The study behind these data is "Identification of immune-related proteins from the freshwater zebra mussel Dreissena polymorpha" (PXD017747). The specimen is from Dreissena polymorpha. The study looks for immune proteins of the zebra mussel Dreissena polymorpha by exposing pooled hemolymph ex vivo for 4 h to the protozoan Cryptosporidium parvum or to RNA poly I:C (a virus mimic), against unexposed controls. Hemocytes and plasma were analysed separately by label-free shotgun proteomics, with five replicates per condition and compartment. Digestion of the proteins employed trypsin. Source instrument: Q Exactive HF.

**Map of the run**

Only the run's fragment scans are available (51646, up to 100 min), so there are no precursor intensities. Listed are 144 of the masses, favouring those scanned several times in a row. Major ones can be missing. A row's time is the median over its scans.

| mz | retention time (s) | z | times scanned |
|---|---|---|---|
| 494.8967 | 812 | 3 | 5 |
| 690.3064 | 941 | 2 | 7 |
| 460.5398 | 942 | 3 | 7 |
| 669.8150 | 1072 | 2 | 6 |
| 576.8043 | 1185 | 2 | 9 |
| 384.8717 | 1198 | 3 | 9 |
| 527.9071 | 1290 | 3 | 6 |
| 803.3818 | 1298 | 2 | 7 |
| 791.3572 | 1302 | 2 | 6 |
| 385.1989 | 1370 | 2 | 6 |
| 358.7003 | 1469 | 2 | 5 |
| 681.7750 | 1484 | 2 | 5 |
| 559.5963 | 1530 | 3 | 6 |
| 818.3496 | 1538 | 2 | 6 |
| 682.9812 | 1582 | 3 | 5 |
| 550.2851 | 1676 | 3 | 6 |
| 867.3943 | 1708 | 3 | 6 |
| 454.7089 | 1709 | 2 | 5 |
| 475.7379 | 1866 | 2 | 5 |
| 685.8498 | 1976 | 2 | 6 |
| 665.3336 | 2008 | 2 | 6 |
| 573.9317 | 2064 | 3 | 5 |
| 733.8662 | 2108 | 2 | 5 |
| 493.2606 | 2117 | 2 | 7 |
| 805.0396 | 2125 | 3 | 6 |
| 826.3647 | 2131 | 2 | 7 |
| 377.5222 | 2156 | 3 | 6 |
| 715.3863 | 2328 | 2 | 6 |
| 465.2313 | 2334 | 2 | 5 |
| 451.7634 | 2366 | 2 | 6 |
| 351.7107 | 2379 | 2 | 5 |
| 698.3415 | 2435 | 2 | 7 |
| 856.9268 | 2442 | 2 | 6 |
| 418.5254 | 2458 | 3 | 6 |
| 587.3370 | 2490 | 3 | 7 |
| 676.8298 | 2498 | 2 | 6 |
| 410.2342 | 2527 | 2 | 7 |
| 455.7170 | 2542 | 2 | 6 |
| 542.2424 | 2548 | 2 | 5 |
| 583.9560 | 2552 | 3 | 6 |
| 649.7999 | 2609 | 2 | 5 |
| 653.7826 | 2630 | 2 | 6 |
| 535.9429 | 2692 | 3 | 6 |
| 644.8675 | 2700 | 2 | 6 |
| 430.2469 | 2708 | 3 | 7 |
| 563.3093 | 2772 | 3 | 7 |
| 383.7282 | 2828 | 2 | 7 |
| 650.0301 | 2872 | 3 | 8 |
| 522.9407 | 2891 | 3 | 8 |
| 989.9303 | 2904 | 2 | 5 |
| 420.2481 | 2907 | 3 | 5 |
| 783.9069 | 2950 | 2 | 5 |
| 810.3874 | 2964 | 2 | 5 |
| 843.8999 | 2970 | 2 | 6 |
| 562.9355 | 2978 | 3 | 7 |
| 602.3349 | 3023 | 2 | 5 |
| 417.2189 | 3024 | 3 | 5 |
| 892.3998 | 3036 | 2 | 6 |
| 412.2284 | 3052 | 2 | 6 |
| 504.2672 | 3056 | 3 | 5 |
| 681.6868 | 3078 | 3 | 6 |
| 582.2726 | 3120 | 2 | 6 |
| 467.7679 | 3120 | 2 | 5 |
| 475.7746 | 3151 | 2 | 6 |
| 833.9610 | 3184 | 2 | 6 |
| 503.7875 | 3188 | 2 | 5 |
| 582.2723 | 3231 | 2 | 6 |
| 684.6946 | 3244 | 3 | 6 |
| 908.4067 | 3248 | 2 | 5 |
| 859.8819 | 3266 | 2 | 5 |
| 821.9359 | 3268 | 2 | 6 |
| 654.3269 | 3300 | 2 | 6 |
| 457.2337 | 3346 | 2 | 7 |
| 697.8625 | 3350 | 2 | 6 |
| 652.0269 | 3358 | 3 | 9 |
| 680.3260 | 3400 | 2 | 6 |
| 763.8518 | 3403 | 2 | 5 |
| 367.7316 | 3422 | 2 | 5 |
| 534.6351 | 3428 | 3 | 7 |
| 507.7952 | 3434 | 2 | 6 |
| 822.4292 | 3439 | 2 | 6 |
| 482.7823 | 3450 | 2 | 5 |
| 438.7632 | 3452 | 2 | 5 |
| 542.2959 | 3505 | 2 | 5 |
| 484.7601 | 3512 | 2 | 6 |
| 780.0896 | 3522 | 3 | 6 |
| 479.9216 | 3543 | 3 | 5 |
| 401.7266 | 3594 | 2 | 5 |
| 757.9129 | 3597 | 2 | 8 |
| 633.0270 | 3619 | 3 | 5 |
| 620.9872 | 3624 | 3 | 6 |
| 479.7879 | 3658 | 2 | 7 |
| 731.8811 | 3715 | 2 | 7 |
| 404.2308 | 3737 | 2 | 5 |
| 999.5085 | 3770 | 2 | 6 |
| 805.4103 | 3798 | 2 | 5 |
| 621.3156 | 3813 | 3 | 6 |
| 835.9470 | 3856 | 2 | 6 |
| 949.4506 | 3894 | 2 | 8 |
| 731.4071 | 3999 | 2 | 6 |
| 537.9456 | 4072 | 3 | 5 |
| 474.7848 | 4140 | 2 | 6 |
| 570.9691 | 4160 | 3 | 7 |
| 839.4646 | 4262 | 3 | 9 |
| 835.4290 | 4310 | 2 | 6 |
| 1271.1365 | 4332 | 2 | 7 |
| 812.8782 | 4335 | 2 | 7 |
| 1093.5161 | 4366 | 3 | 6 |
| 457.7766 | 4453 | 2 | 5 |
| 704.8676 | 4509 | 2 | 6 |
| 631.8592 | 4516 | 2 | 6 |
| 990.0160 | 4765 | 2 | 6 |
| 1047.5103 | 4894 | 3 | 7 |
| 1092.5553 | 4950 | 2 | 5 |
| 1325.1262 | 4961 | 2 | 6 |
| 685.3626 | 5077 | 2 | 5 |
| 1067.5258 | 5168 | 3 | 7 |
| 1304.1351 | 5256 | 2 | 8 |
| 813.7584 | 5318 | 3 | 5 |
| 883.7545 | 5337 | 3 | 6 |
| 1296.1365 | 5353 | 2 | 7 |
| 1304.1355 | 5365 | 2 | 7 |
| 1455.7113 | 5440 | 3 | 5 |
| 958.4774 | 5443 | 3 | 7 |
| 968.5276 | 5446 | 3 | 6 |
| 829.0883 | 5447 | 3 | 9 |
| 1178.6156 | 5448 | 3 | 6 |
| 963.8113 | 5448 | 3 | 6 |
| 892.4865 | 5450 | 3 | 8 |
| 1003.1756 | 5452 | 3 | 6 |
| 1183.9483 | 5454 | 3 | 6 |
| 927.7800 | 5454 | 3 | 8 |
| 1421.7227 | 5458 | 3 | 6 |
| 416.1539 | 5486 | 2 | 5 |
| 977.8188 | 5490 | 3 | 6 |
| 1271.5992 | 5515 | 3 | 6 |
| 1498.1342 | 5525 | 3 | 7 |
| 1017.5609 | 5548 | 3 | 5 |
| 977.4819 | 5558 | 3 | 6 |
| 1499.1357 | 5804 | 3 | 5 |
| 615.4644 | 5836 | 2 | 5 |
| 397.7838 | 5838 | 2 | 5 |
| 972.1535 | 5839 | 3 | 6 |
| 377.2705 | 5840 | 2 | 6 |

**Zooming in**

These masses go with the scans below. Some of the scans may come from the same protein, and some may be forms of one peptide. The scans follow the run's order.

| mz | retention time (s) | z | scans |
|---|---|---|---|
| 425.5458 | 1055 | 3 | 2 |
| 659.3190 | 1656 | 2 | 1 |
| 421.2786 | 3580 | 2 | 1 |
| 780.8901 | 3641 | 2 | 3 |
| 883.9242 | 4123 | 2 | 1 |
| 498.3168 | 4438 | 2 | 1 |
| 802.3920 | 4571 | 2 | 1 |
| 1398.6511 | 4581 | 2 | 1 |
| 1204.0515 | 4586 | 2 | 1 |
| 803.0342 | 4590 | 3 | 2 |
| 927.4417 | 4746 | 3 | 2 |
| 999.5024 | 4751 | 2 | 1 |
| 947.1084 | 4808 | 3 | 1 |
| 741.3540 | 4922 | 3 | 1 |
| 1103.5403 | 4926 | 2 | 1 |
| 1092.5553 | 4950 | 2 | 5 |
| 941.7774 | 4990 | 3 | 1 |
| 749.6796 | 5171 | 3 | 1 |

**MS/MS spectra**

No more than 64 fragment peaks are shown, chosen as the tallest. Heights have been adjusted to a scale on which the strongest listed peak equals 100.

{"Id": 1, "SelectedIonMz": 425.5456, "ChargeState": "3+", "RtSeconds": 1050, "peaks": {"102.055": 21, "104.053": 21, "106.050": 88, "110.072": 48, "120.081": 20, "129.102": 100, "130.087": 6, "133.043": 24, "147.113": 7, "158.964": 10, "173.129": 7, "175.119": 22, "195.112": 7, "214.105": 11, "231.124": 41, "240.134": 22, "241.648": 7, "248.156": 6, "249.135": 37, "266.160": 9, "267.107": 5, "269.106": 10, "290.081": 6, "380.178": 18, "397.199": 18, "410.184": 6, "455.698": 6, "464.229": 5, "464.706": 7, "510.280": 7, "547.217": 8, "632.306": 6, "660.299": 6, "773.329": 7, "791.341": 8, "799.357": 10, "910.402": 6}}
Peaks accounted for: 106.050 is y1, 266.160 is b2, 397.199 is b3, 510.280 is b4, 799.357 is b6, 464.229 is b7(2+), 249.135 is b2-NH3, 380.178 is b3-NH3, 269.106 is internal HM, 290.081 is internal C[+57.0215]E, 547.217 is internal C[+57.0215]EKE, 102.055 is immonium E, 104.053 is immonium M, 110.072 is immonium H, 133.043 is immonium C(cam)
Peptide call: KHMLC[+57.0215]EKEIS, 0.99
Source protein: C-type lectin domain-containing protein (DPMN_120868, A0A9D4GPR0)

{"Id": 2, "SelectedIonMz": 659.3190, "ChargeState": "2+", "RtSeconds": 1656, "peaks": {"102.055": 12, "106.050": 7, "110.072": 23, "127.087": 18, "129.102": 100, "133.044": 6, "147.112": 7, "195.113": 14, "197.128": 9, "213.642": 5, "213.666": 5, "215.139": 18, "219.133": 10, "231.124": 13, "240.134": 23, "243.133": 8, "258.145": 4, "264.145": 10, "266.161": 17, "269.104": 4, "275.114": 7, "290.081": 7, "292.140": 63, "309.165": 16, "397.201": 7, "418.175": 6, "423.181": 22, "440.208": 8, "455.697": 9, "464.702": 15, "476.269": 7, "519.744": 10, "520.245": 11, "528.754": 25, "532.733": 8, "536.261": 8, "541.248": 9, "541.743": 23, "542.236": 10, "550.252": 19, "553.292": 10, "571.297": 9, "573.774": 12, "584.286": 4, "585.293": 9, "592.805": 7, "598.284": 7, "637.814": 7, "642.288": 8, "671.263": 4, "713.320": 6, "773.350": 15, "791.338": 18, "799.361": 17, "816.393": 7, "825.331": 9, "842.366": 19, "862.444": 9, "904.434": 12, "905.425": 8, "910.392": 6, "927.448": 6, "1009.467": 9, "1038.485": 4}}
Compared with scan 1, the neutral mass is about 43.01 Da heavier. The peaks in common include that scan's y1. Moved by the same mass: scan 1's b2 to 309.165, b3 to 440.208, b4 to 553.292, b6 to 842.366.
Peaks accounted for: 106.050 is y1, 219.133 is y2, 476.269 is y4, 1009.467 is y8, 573.774 is y9(2+), 309.165 is b2, 440.208 is b3, 553.292 is b4, 713.320 is b5, 842.366 is b6, 550.252 is b8(2+), 292.140 is b2-NH3, 423.181 is b3-NH3, 536.261 is b4-NH3, 825.331 is b6-NH3, 541.248 is b8-H2O(2+), 541.743 is b8-NH3(2+), 598.284 is b9-NH3(2+), 418.175 is internal C[+57.0215]EK, 102.055 is immonium E, 110.072 is immonium H, 133.044 is immonium C(cam)
Peptide call: K[+43.0058]HMLC[+57.0215]EKEIS, 0.85; or [+43.0058]-KHMLC[+57.0215]EKEIS, 0.05
Source protein: C-type lectin domain-containing protein (DPMN_120868, A0A9D4GPR0)

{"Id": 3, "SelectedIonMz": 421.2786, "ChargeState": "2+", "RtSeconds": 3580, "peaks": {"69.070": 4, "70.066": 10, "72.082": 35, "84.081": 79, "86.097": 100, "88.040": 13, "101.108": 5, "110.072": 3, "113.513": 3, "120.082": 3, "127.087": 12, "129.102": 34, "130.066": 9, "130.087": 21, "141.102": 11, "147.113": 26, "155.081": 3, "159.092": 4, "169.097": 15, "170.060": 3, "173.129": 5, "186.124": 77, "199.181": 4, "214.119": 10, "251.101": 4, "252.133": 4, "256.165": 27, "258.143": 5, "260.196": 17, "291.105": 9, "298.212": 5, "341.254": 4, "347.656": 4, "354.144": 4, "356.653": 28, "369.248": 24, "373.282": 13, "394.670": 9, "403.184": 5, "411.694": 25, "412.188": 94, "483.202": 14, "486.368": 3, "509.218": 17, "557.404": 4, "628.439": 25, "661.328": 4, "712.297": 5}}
Peaks accounted for: 147.113 is y1, 260.196 is y2, 373.282 is y3, 486.368 is y4, 557.404 is y5, 628.439 is y6, 214.119 is b2, 129.102 is y1-H2O, 130.087 is y1-NH3, 186.124 is a2, 256.165 is internal AAL, 298.212 is internal ALL, 369.248 is internal AALL, 72.082 is immonium V, 84.081 is immonium K-NH3, 86.097 is immonium L/I, 101.108 is immonium K
Peptide call: NVAALLLK, 0.99
Source protein: ADF-H domain-containing protein (DPMN_095697, A0A9D4L6Z7)

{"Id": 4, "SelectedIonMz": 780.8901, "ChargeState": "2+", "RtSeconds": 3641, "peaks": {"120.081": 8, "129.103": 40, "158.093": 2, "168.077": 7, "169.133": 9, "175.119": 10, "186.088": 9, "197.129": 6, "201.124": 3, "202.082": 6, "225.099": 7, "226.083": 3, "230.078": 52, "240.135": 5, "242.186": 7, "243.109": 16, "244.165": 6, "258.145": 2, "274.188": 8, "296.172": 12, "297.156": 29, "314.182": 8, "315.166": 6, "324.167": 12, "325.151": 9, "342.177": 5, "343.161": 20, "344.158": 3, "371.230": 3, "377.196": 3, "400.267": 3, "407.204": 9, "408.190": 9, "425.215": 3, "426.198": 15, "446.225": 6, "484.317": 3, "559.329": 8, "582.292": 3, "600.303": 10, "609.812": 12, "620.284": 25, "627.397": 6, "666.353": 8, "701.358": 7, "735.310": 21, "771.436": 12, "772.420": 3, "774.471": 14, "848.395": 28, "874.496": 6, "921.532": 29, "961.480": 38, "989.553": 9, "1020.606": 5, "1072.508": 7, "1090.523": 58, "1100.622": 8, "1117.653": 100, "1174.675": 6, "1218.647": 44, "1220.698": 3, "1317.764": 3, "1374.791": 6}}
Peaks accounted for: 175.119 is y1, 377.196 is y3, 620.284 is y5, 735.310 is y6, 848.395 is y7, 961.480 is y8, 1090.523 is y9, 609.812 is y10(2+), 666.353 is y11(2+), 230.078 is b2, 343.161 is b3, 600.303 is b5, 158.093 is y1-NH3, 1072.508 is y9-H2O, 325.151 is b3-H2O, 582.292 is b5-H2O, 202.082 is a2, 315.166 is a3, 371.230 is internal IKE, 484.317 is internal IKEL
Peptide call: NDIKELLDNEMAR, 0.99
Source protein: C-type lectin domain-containing protein (DPMN_120868, A0A9D4GPR0)
Probably co-isolated: QGGVTPVFFNIRPK (2+), giving 186.088 is b2, 243.109 is b3, 244.165 is y2, 342.177 is b4, 400.267 is y3, 627.397 is y5, 921.532 is y7, 1020.606 is y8, 1117.653 is y9, 1317.764 is y11, 1374.791 is y12

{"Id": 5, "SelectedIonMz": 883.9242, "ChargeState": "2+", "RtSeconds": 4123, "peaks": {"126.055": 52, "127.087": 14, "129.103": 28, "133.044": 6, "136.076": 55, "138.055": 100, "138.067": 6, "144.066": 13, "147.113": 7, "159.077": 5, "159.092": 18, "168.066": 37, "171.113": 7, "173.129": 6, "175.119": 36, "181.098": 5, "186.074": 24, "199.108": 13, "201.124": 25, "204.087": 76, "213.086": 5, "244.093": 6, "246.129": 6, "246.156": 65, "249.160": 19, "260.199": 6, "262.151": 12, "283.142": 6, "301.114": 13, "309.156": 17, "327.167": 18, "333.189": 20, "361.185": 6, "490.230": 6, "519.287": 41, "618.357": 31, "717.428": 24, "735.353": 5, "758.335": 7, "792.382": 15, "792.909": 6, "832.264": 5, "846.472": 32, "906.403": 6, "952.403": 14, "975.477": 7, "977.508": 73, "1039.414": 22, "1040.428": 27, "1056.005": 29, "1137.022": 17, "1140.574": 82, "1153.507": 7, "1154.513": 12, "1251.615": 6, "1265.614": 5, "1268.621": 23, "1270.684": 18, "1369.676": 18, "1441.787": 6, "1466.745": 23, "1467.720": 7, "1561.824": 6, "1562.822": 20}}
Peaks accounted for: 175.119 is y1, 262.151 is y2, 333.189 is y3, 519.287 is y5, 618.357 is y6, 717.428 is y7, 846.472 is y8, 977.508 is y9, 1140.574 is y10, 1268.621 is y11, 1369.676 is y12, 1466.745 is y13, 301.114 is b3, 1251.615 is y11-NH3, 309.156 is internal PTQ-H2O, 327.167 is internal PTQ, 490.230 is internal PTQY, 136.076 is immonium Y
Peptide call: ANDPTQYMEVVSVASR, 0.99
Source protein: Clathrin heavy chain (DPMN_010657, A0A9D4N2J7)

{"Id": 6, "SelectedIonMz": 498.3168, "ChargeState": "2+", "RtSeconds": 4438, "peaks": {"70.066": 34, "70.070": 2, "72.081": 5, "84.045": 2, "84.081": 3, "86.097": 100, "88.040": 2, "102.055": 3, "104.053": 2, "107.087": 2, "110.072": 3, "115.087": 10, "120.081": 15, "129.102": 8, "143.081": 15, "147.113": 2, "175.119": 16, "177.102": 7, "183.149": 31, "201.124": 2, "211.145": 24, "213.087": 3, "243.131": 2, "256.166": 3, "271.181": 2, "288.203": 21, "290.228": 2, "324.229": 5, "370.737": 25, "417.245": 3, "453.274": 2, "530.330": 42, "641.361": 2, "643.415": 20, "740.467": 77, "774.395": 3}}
Peaks accounted for: 175.119 is y1, 288.203 is y2, 417.245 is y3, 530.330 is y4, 643.415 is y5, 740.467 is y6, 370.737 is y6(2+), 143.081 is b2, 256.166 is b3, 115.087 is a2, 183.149 is internal LP-CO, 211.145 is internal LP, 324.229 is internal LPI, 453.274 is internal PILE, 70.066 is immonium P, 84.045 is immonium E-H2O, 86.097 is immonium L/I, 102.055 is immonium E
Peptide call: AALPILELR, 0.99
Source protein: Uncharacterized protein (DPMN_194311, A0A9D3Y5R8)

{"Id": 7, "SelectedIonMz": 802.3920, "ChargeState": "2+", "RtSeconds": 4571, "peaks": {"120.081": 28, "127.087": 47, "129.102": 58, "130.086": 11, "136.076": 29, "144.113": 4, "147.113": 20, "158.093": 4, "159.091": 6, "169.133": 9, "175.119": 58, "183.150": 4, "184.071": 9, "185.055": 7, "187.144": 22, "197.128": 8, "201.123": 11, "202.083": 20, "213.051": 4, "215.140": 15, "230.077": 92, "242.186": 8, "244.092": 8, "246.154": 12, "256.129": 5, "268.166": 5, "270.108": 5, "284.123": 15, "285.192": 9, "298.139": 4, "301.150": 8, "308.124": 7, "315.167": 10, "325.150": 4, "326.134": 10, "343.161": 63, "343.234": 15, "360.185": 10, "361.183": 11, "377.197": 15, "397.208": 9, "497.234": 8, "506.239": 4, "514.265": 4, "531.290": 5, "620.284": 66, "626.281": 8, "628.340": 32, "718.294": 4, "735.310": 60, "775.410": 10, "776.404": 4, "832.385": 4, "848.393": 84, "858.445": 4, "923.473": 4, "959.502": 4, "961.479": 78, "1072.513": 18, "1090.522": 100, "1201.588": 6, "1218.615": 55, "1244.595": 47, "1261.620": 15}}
Against scan 4, this peptide measures about 43.00 Da heavier. Shared peaks include that scan's b3, y1, y3, y5, y6, y7, y8 and y9.
Peaks accounted for: 175.119 is y1, 246.154 is y2, 377.197 is y3, 506.239 is y4, 620.284 is y5, 735.310 is y6, 848.393 is y7, 961.479 is y8, 1090.522 is y9, 1261.620 is y10, 230.077 is b2, 343.161 is b3, 514.265 is b4, 158.093 is y1-NH3, 1072.513 is y9-H2O, 1244.595 is y10-NH3, 213.051 is b2-NH3, 325.150 is b3-H2O, 326.134 is b3-NH3, 497.234 is b4-NH3, 626.281 is b5-NH3, 202.083 is a2, 315.167 is a3, 244.092 is internal NE, 285.192 is internal IK[+43.0058], 301.150 is internal K[+43.0058]E
Peptide call: NDIK[+43.0058]ELLDNEMAR, 0.90
Source protein: C-type lectin domain-containing protein (DPMN_120868, A0A9D4GPR0)

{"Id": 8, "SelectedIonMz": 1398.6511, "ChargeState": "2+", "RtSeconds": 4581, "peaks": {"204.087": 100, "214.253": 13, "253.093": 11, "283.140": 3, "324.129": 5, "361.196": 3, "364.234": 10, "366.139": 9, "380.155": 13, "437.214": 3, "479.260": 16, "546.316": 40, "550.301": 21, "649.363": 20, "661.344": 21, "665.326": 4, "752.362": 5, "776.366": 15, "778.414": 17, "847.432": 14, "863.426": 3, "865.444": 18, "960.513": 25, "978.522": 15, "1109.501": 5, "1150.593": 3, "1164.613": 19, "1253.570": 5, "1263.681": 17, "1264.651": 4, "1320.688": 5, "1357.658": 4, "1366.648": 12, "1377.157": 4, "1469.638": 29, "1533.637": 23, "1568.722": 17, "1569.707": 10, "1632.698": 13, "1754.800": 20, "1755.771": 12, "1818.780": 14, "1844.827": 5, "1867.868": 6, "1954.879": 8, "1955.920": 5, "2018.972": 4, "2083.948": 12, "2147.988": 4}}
Peaks accounted for: 361.196 is y2, 546.316 is y4, 661.344 is y5, 776.366 is y6, 1109.501 is y9, 1533.637 is y13, 1632.698 is y14, 1818.780 is y15, 2147.988 is y18, 364.234 is b3, 479.260 is b4, 550.301 is b5, 649.363 is b6, 778.414 is b7, 865.444 is b8, 978.522 is b9, 1164.613 is b10, 1263.681 is b11, 1320.688 is b12, 1469.638 is y13-CH4SO, 1754.800 is y15-CH4SO, 1867.868 is y16-CH4SO, 2083.948 is y18-CH4SO, 847.432 is b8-H2O, 960.513 is b9-H2O, 253.093 is internal HD, 324.129 is internal HDA, 437.214 is internal LHDA
Peptide call: ILHDAVESLWVGGYM[+15.9949]FADDDGKWR, 0.90
Source protein: C-type lectin domain-containing protein (DPMN_120868, A0A9D4GPR0)

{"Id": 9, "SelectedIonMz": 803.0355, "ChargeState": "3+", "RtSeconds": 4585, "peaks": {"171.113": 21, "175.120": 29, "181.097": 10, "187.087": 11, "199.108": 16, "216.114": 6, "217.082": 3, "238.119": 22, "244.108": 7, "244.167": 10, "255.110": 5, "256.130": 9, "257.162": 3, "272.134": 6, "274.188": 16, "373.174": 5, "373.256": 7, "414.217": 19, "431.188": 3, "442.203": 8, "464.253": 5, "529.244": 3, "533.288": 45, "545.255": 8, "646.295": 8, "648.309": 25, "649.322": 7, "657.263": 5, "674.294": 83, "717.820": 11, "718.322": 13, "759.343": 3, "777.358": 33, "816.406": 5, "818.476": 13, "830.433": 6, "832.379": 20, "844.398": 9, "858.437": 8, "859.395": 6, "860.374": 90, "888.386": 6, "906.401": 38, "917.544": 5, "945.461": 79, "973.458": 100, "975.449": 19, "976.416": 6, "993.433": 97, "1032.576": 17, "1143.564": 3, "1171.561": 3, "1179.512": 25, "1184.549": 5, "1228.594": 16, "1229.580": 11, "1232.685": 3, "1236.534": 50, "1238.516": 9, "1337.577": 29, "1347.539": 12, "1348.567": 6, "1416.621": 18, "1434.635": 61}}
Peaks accounted for: 175.120 is y1, 274.188 is y2, 373.256 is y3, 533.288 is y4, 648.309 is y5, 777.358 is y6, 906.401 is y7, 993.433 is y8, 1179.512 is y9, 1236.534 is y10, 1337.577 is y11, 1434.635 is y12, 717.820 is y12(2+), 272.134 is b2, 545.255 is b4, 674.294 is b5, 860.374 is b6, 973.458 is b7, 1171.561 is b9, 257.162 is y2-NH3, 759.343 is y6-H2O, 888.386 is y7-H2O, 1416.621 is y12-H2O, 255.110 is b2-NH3, 657.263 is b5-NH3, 646.295 is a5, 832.379 is a6, 945.461 is a7, 1143.564 is a9, 171.113 is internal PT-CO, 181.097 is internal PT-H2O, 199.108 is internal PT, 216.114 is internal GW-CO, 217.082 is internal SE, 238.119 is internal PTG-H2O, 244.108 is internal GW, 256.130 is internal PTG, 529.244 is internal PTGWS, 718.322 is y12(2+) isotope
Peptide call: DRC[+57.0215]LEWLPTGWSEEDC[+57.0215]VVR, 0.99
Source protein: C-type lectin domain-containing protein (DPMN_120868, A0A9D4GPR0)

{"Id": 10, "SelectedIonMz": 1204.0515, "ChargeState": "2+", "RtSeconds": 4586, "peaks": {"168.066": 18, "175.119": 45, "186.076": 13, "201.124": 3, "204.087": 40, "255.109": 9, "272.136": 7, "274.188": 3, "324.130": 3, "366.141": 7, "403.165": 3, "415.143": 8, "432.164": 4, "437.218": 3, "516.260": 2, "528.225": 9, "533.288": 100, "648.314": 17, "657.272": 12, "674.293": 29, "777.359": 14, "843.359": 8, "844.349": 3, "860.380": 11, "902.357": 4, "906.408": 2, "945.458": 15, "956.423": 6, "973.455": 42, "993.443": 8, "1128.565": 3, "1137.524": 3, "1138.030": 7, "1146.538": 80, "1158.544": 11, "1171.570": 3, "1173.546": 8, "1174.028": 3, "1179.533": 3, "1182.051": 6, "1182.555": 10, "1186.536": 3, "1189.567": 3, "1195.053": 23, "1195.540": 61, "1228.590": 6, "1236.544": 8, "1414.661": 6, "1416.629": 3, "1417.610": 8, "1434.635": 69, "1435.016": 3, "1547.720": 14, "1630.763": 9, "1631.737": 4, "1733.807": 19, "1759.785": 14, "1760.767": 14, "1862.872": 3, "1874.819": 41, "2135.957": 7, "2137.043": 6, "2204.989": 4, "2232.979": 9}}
Same neutral mass as scan 9, at another charge and at about the same time. Recurring here: that scan's y4, y5, y6, y7, y8, y9, y10 and y12.
Peaks accounted for: 175.119 is y1, 274.188 is y2, 533.288 is y4, 648.314 is y5, 777.359 is y6, 906.408 is y7, 993.443 is y8, 1179.533 is y9, 1236.544 is y10, 1434.635 is y12, 1547.720 is y13, 1733.807 is y14, 1862.872 is y15, 2135.957 is y17, 1146.538 is y18(2+), 272.136 is b2, 432.164 is b3, 674.293 is b5, 860.380 is b6, 973.455 is b7, 1171.570 is b9, 1228.590 is b10, 1414.661 is b11, 1630.763 is b13, 1759.785 is b14, 1874.819 is b15, 2232.979 is b18, 516.260 is y4-NH3, 1416.629 is y12-H2O, 1417.610 is y12-NH3, 1137.524 is y18-H2O(2+), 1138.030 is y18-NH3(2+), 255.109 is b2-NH3, 415.143 is b3-NH3, 528.225 is b4-NH3, 657.272 is b5-NH3, 843.359 is b6-NH3, 956.423 is b7-NH3, 2204.989 is a18, 1195.053 is prec-H2O(2+), 1195.540 is prec-NH3(2+), 403.165 is internal C[+57.0215]LE
Peptide call: DRC[+57.0215]LEWLPTGWSEEDC[+57.0215]VVR, 0.90
Source protein: C-type lectin domain-containing protein (DPMN_120868, A0A9D4GPR0)

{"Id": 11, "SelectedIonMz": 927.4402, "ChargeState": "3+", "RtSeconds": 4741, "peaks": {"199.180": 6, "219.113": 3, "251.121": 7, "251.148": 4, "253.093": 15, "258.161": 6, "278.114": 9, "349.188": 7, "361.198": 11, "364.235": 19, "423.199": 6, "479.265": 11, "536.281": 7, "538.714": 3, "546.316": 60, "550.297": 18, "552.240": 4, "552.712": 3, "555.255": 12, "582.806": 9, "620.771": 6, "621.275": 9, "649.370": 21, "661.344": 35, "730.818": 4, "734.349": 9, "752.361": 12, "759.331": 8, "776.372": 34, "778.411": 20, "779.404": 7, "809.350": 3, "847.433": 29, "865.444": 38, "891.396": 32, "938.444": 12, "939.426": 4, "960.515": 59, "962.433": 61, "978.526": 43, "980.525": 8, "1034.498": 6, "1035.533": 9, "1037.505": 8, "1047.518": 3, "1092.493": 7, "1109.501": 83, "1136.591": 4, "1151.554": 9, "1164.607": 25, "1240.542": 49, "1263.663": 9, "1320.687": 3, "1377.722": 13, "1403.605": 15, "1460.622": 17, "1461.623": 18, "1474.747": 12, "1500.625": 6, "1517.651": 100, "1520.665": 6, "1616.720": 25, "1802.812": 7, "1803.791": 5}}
Compared with scan 8, this peptide measures about 15.99 Da lighter. Shared peaks include scan 8's b10, b11, b12, y2, y4, y5, y6 and y9. Shifted by that mass: scan 8's y13 to 1517.651, y14 to 1616.720, y15 to 1802.812.
Peaks accounted for: 361.198 is y2, 546.316 is y4, 661.344 is y5, 776.372 is y6, 891.396 is y7, 962.433 is y8, 1109.501 is y9, 555.255 is y9(2+), 1240.542 is y10, 620.771 is y10(2+), 1403.605 is y11, 1460.622 is y12, 730.818 is y12(2+), 1517.651 is y13, 759.331 is y13(2+), 1616.720 is y14, 1802.812 is y15, 364.235 is b3, 479.265 is b4, 550.297 is b5, 649.370 is b6, 778.411 is b7, 865.444 is b8, 978.526 is b9, 1164.607 is b10, 582.806 is b10(2+), 1263.663 is b11, 1320.687 is b12, 1377.722 is b13, 1500.625 is y13-NH3, 847.433 is b8-H2O, 960.515 is b9-H2O, 199.180 is a2, 219.113 is internal FA, 253.093 is internal HD, 278.114 is internal GGY, 423.199 is internal HDAV, 621.275 is y10(2+) isotope, 1461.623 is y12 isotope
Peptide call: ILHDAVESLWVGGYMFADDDGKWR, 0.99
Source protein: C-type lectin domain-containing protein (DPMN_120868, A0A9D4GPR0)

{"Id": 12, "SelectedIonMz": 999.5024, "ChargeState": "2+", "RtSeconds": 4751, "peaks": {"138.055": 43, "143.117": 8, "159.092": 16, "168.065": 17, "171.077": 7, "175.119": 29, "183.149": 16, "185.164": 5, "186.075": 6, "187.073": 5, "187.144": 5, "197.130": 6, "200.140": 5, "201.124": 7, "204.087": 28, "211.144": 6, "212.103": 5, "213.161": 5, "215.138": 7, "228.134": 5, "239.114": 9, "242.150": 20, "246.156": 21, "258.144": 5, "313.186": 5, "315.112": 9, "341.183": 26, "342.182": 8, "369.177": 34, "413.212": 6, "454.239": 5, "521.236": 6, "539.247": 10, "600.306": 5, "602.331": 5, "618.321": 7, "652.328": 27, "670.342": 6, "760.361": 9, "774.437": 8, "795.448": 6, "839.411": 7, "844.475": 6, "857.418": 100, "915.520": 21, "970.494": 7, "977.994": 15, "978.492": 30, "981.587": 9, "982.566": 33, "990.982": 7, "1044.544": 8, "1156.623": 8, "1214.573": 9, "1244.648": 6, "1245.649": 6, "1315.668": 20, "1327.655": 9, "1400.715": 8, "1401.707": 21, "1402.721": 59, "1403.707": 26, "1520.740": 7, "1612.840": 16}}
Peaks accounted for: 175.119 is y1, 246.156 is y2, 618.321 is y6, 844.475 is y8, 915.520 is y9, 1244.648 is y12, 1315.668 is y13, 1402.721 is y14, 1612.840 is y16, 600.306 is y6-H2O, 1520.740 is b16-H2O, 990.982 is prec-NH3(2+), 258.144 is internal SAV, 1245.649 is y12 isotope
Peptide call: VDGNPISADDVALLSAVDAR, 0.90
Source protein: C-type lectin domain-containing protein (DPMN_120868, A0A9D4GPR0)

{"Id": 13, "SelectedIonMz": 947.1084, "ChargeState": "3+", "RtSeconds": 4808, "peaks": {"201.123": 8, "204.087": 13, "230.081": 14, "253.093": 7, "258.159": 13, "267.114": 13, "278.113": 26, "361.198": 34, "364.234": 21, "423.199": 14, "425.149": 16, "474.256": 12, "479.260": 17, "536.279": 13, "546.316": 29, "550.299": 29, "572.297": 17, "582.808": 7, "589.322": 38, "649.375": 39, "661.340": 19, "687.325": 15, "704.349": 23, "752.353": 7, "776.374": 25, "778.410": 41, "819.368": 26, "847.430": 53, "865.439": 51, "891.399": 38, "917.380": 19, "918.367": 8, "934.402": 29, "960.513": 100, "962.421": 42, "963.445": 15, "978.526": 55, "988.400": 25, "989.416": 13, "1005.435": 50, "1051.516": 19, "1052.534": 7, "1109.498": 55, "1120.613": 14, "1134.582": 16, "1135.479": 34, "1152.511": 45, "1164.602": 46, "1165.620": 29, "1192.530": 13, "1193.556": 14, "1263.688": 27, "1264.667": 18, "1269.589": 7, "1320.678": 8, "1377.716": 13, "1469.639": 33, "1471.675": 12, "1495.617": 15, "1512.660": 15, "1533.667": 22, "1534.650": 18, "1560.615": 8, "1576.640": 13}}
Compared with scan 8, the neutral mass is about 43.02 Da heavier. Shared peaks include scan 8's b6, b7, b8, b9, b10, b11, b12 and y2. Moved by the same mass: scan 8's y4 to 589.322, y5 to 704.349, y6 to 819.368, y9 to 1152.511, y13 to 1576.640.
Peaks accounted for: 361.198 is y2, 589.322 is y4, 704.349 is y5, 819.368 is y6, 934.402 is y7, 1005.435 is y8, 1152.511 is y9, 1576.640 is y13, 364.234 is b3, 479.260 is b4, 550.299 is b5, 649.375 is b6, 778.410 is b7, 865.439 is b8, 978.526 is b9, 1164.602 is b10, 582.808 is b10(2+), 1263.688 is b11, 1320.678 is b12, 1377.716 is b13, 572.297 is y4-NH3, 687.325 is y5-NH3, 917.380 is y7-NH3, 988.400 is y8-NH3, 1135.479 is y9-NH3, 1512.660 is y13-CH4SO, 847.430 is b8-H2O, 960.513 is b9-H2O, 201.123 is internal SL, 253.093 is internal HD, 278.113 is internal GGY, 423.199 is internal HDAV, 425.149 is internal GGYM[+15.9949]
Peptide call: ILHDAVESLWVGGYM[+15.9949]FADDDGK[+43.0058]WR, 0.90
Source protein: C-type lectin domain-containing protein (DPMN_120868, A0A9D4GPR0)

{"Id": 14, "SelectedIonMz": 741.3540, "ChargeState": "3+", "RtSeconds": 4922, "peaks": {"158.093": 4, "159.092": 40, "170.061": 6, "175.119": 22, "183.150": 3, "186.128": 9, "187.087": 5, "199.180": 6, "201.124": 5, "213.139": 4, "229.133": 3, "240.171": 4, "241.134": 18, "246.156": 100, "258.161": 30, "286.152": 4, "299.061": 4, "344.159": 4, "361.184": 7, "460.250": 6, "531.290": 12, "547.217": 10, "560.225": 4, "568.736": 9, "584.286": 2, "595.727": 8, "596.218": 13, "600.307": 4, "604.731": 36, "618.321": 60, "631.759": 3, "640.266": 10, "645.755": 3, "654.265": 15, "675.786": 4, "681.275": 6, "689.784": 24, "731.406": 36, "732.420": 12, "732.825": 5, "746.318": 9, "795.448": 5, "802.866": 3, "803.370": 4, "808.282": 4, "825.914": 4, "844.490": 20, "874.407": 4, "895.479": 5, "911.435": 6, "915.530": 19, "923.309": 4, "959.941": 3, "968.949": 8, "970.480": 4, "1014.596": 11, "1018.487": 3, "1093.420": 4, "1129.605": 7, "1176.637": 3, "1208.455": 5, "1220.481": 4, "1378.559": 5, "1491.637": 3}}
Against scan 12, this peptide measures about 224.05 Da heavier. Recurring here: scan 12's y1, y2, y6, y8 and y9.
Peaks accounted for: 175.119 is y1, 246.156 is y2, 361.184 is y3, 460.250 is y4, 531.290 is y5, 618.321 is y6, 731.406 is y7, 844.490 is y8, 915.530 is y9, 1014.596 is y10, 1129.605 is y11, 825.914 is y16(2+), 911.435 is y18(2+), 968.949 is y19(2+), 1018.487 is y20(2+), 286.152 is b2, 1093.420 is b10, 1208.455 is b11, 1378.559 is b13, 1491.637 is b14, 158.093 is y1-NH3, 229.133 is y2-NH3, 344.159 is y3-NH3, 600.307 is y6-H2O, 874.407 is y17-NH3(2+), 959.941 is y19-H2O(2+), 258.161 is a2, 201.124 is internal IS, 159.092 is immonium W
Peptide call: WVDGNPISADDVALLSAVDAR plus a potassium ion in place of a proton (+37.956 Da), site not determined, 0.90
Source protein: C-type lectin domain-containing protein (DPMN_120868, A0A9D4GPR0)

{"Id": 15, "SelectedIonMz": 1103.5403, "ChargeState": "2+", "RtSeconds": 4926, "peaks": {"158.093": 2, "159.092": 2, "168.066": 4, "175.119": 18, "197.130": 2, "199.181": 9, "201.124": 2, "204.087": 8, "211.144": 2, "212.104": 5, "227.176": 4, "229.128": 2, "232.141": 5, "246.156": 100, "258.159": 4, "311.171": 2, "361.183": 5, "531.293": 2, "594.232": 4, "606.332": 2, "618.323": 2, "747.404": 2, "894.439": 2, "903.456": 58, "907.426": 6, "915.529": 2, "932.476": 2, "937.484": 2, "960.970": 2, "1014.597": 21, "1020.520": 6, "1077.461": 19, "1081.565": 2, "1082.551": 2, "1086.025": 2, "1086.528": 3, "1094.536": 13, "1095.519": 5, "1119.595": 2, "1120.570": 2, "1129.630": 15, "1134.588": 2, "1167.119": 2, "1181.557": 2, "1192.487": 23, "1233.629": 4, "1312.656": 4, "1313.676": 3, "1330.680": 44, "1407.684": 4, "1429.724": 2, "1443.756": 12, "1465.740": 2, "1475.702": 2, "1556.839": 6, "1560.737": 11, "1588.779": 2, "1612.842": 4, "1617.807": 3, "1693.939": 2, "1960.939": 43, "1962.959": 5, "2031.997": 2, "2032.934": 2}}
Against scan 14, this peptide measures about 15.97 Da lighter. Shared peaks include scan 14's y1, y2, y3, y5, y6, y9, y10 and y11. Moved by the same mass, divided by the ion's charge: scan 14's b10 to 1077.461, b11 to 1192.487, y19(2+) to 960.970.
Peaks accounted for: 175.119 is y1, 246.156 is y2, 361.183 is y3, 531.293 is y5, 618.323 is y6, 915.529 is y9, 1014.597 is y10, 1129.630 is y11, 1612.842 is y16, 960.970 is y19(2+), 594.232 is b5, 1077.461 is b10, 1192.487 is b11, 1475.702 is b14, 1588.779 is b15, 1960.939 is b19, 2031.997 is b20, 158.093 is y1-NH3, 229.128 is y2-NH3, 258.159 is a2, 1094.536 is prec-H2O(2+), 199.181 is internal LL-CO, 201.124 is internal IS, 211.144 is internal PI, 212.104 is internal NP, 227.176 is internal LL, 159.092 is immonium W
Peptide call: WVDGNPISADDVALLSAVDAR and a sodium ion in place of a proton (+21.982 Da), position not fixed by the fragments, 0.90
Source protein: C-type lectin domain-containing protein (DPMN_120868, A0A9D4GPR0)

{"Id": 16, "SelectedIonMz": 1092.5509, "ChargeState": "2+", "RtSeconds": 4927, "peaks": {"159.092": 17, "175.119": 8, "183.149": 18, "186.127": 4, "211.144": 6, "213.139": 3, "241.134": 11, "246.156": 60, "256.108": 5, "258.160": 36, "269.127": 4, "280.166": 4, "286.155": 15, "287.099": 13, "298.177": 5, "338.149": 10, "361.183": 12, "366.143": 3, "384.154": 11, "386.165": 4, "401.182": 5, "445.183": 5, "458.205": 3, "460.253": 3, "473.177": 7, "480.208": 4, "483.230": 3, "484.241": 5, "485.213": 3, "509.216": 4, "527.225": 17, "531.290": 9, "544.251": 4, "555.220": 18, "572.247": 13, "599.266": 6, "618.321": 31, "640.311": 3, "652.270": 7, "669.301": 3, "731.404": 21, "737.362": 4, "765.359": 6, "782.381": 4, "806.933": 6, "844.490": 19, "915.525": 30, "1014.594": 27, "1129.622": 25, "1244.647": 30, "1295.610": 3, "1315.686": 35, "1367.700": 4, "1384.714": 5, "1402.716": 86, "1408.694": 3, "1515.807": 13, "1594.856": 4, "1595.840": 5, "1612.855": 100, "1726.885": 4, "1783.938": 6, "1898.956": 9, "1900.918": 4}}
Relative to scan 15, the neutral mass is about 21.98 Da lighter. Shared peaks include scan 15's y2, y3, y5, y6, y9, y10, y11 and y16. Shifted by that mass: that scan's b5 to 572.247.
Peaks accounted for: 175.119 is y1, 246.156 is y2, 361.183 is y3, 460.253 is y4, 531.290 is y5, 618.321 is y6, 731.404 is y7, 844.490 is y8, 915.525 is y9, 1014.594 is y10, 1129.622 is y11, 1244.647 is y12, 1315.686 is y13, 1402.716 is y14, 1515.807 is y15, 1612.855 is y16, 806.933 is y16(2+), 1726.885 is y17, 1898.956 is y19, 286.155 is b2, 401.182 is b3, 458.205 is b4, 572.247 is b5, 669.301 is b6, 782.381 is b7, 1384.714 is y14-H2O, 1594.856 is y16-H2O, 1595.840 is y16-NH3, 555.220 is b5-NH3, 652.270 is b6-NH3, 765.359 is b7-NH3, 258.160 is a2, 544.251 is a5, 183.149 is internal PI-CO, 211.144 is internal PI, 269.127 is internal GNP, 280.166 is internal PIS-H2O, 287.099 is internal DGN, 298.177 is internal PIS, 384.154 is internal DGNP, 386.165 is internal VDGN, 484.241 is internal PISAD, 599.266 is internal PISADD, 159.092 is immonium W
Peptide call: WVDGNPISADDVALLSAVDAR, 0.99
Source protein: C-type lectin domain-containing protein (DPMN_120868, A0A9D4GPR0)

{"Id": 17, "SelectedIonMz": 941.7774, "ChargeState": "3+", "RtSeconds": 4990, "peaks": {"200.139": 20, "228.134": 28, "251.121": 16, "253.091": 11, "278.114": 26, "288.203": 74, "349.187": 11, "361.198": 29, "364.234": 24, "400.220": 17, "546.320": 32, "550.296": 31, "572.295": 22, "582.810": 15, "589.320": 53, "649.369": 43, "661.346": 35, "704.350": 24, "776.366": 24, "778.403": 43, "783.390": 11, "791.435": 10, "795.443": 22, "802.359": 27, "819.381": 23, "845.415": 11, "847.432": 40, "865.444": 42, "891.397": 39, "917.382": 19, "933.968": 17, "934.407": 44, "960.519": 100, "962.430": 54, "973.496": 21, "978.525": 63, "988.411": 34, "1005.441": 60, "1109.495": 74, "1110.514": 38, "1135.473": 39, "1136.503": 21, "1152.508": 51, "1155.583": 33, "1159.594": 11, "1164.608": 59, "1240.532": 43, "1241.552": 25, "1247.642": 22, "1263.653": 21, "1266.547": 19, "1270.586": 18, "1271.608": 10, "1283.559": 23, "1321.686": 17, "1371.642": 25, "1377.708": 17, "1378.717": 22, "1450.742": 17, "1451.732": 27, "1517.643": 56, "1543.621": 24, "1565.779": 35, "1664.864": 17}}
Against scan 13, the neutral mass is about 15.99 Da lighter. Recurring here: that scan's b13, y2, y4, y5, y6, y7, y8 and y9.
Peaks accounted for: 361.198 is y2, 589.320 is y4, 704.350 is y5, 819.381 is y6, 934.407 is y7, 1005.441 is y8, 1152.508 is y9, 1283.559 is y10, 364.234 is b3, 550.296 is b5, 649.369 is b6, 778.403 is b7, 865.444 is b8, 978.525 is b9, 1164.608 is b10, 582.810 is b10(2+), 1263.653 is b11, 1377.708 is b13, 572.295 is y4-NH3, 802.359 is y6-NH3, 917.382 is y7-NH3, 988.411 is y8-NH3, 1135.473 is y9-NH3, 1543.621 is y13-NH3, 847.432 is b8-H2O, 960.519 is b9-H2O, 253.091 is internal HD, 278.114 is internal GGY, 1378.717 is b13 isotope
Peptide call: ILHDAVESLWVGGYMFADDDGK[+43.0058]WR, 0.90
Source protein: C-type lectin domain-containing protein (DPMN_120868, A0A9D4GPR0)

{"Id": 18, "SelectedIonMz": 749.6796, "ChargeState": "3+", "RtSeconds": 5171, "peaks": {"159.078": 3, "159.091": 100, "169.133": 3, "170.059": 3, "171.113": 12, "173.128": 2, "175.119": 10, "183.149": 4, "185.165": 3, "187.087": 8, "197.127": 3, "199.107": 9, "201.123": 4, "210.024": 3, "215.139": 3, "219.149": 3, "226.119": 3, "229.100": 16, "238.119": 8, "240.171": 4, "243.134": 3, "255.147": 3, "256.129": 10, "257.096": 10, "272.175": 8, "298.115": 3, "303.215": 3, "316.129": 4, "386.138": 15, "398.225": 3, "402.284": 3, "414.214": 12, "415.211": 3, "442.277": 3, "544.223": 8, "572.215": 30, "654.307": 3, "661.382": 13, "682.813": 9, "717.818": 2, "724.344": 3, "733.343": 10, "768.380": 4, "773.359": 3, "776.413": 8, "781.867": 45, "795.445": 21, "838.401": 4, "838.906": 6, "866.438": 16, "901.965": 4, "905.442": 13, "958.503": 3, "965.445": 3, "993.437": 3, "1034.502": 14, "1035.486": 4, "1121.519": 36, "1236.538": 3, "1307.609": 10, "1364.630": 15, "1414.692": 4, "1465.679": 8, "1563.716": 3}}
Peaks accounted for: 303.215 is y2, 402.284 is y3, 661.382 is y5, 776.413 is y6, 905.442 is y7, 1034.502 is y8, 1121.519 is y9, 1307.609 is y10, 654.307 is y10(2+), 1364.630 is y11, 682.813 is y11(2+), 1465.679 is y12, 733.343 is y12(2+), 781.867 is y13(2+), 838.401 is y14(2+), 257.096 is b2, 386.138 is b3, 572.215 is b4, 724.344 is y12-H2O(2+), 773.359 is y13-NH3(2+), 229.100 is a2, 544.223 is a4, 159.078 is internal TG, 171.113 is internal PT-CO, 199.107 is internal PT, 215.139 is internal LE-CO, 238.119 is internal PTG-H2O, 243.134 is internal LE, 256.129 is internal PTG, 316.129 is internal EW, 159.091 is immonium W, 838.906 is y14(2+) isotope
Peptide call: C[+39.9949]LEWLPTGWSEEDC[+57.0215]VVRK, 0.75
Source protein: C-type lectin domain-containing protein (DPMN_120868, A0A9D4GPR0), if the peptide is right

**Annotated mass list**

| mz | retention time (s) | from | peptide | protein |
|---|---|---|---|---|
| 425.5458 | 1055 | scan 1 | KHMLC[+57.0215]EKEIS | C-type lectin domain-containing protein (A0A9D4GPR0) |
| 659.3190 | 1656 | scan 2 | K[+43.0058]HMLC[+57.0215]EKEIS (site uncertain) | C-type lectin domain-containing protein (A0A9D4GPR0) |
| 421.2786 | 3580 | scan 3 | NVAALLLK | ADF-H domain-containing protein (A0A9D4L6Z7) |
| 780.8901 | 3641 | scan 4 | NDIKELLDNEMAR | C-type lectin domain-containing protein (A0A9D4GPR0) |
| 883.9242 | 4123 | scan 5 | ANDPTQYMEVVSVASR | Clathrin heavy chain (A0A9D4N2J7) |
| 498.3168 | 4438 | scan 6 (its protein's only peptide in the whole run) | AALPILELR | Uncharacterized protein (A0A9D3Y5R8) (rests on one peptide) |
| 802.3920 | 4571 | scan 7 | NDIK[+43.0058]ELLDNEMAR | C-type lectin domain-containing protein (A0A9D4GPR0) |
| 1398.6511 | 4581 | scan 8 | ILHDAVESLWVGGYM[+15.9949]FADDDGKWR | C-type lectin domain-containing protein (A0A9D4GPR0) |
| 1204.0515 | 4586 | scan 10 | DRC[+57.0215]LEWLPTGWSEEDC[+57.0215]VVR | C-type lectin domain-containing protein (A0A9D4GPR0) |
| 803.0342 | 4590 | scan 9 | DRC[+57.0215]LEWLPTGWSEEDC[+57.0215]VVR | C-type lectin domain-containing protein (A0A9D4GPR0) |
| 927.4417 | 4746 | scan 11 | ILHDAVESLWVGGYMFADDDGKWR | C-type lectin domain-containing protein (A0A9D4GPR0) |
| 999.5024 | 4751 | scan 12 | VDGNPISADDVALLSAVDAR | C-type lectin domain-containing protein (A0A9D4GPR0) |
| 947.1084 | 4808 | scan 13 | ILHDAVESLWVGGYM[+15.9949]FADDDGK[+43.0058]WR | C-type lectin domain-containing protein (A0A9D4GPR0) |
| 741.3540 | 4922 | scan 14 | WVDGNPISADDVALLSAVDAR with a potassium ion in place of a proton (+37.956 Da); the site is not settled | C-type lectin domain-containing protein (A0A9D4GPR0) |
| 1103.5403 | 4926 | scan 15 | WVDGNPISADDVALLSAVDAR with a sodium ion in place of a proton (+21.982 Da); the site is not settled | C-type lectin domain-containing protein (A0A9D4GPR0) |
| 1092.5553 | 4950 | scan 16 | WVDGNPISADDVALLSAVDAR | C-type lectin domain-containing protein (A0A9D4GPR0) |
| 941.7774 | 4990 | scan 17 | ILHDAVESLWVGGYMFADDDGK[+43.0058]WR | C-type lectin domain-containing protein (A0A9D4GPR0) |
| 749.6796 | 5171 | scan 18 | C[+39.9949]LEWLPTGWSEEDC[+57.0215]VVRK (uncertain) | C-type lectin domain-containing protein (A0A9D4GPR0), if the peptide is right |

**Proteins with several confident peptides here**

- Scans 1, 2, 4, 7, 8, 9, 10, 11, 12, 13, 14, 15, 16 and 17: 6 peptides of C-type lectin domain-containing protein (DPMN_120868, A0A9D4GPR0). These scans cover residues 129-186 and 190-218 of its 218 residues. Scan 18 may belong here too.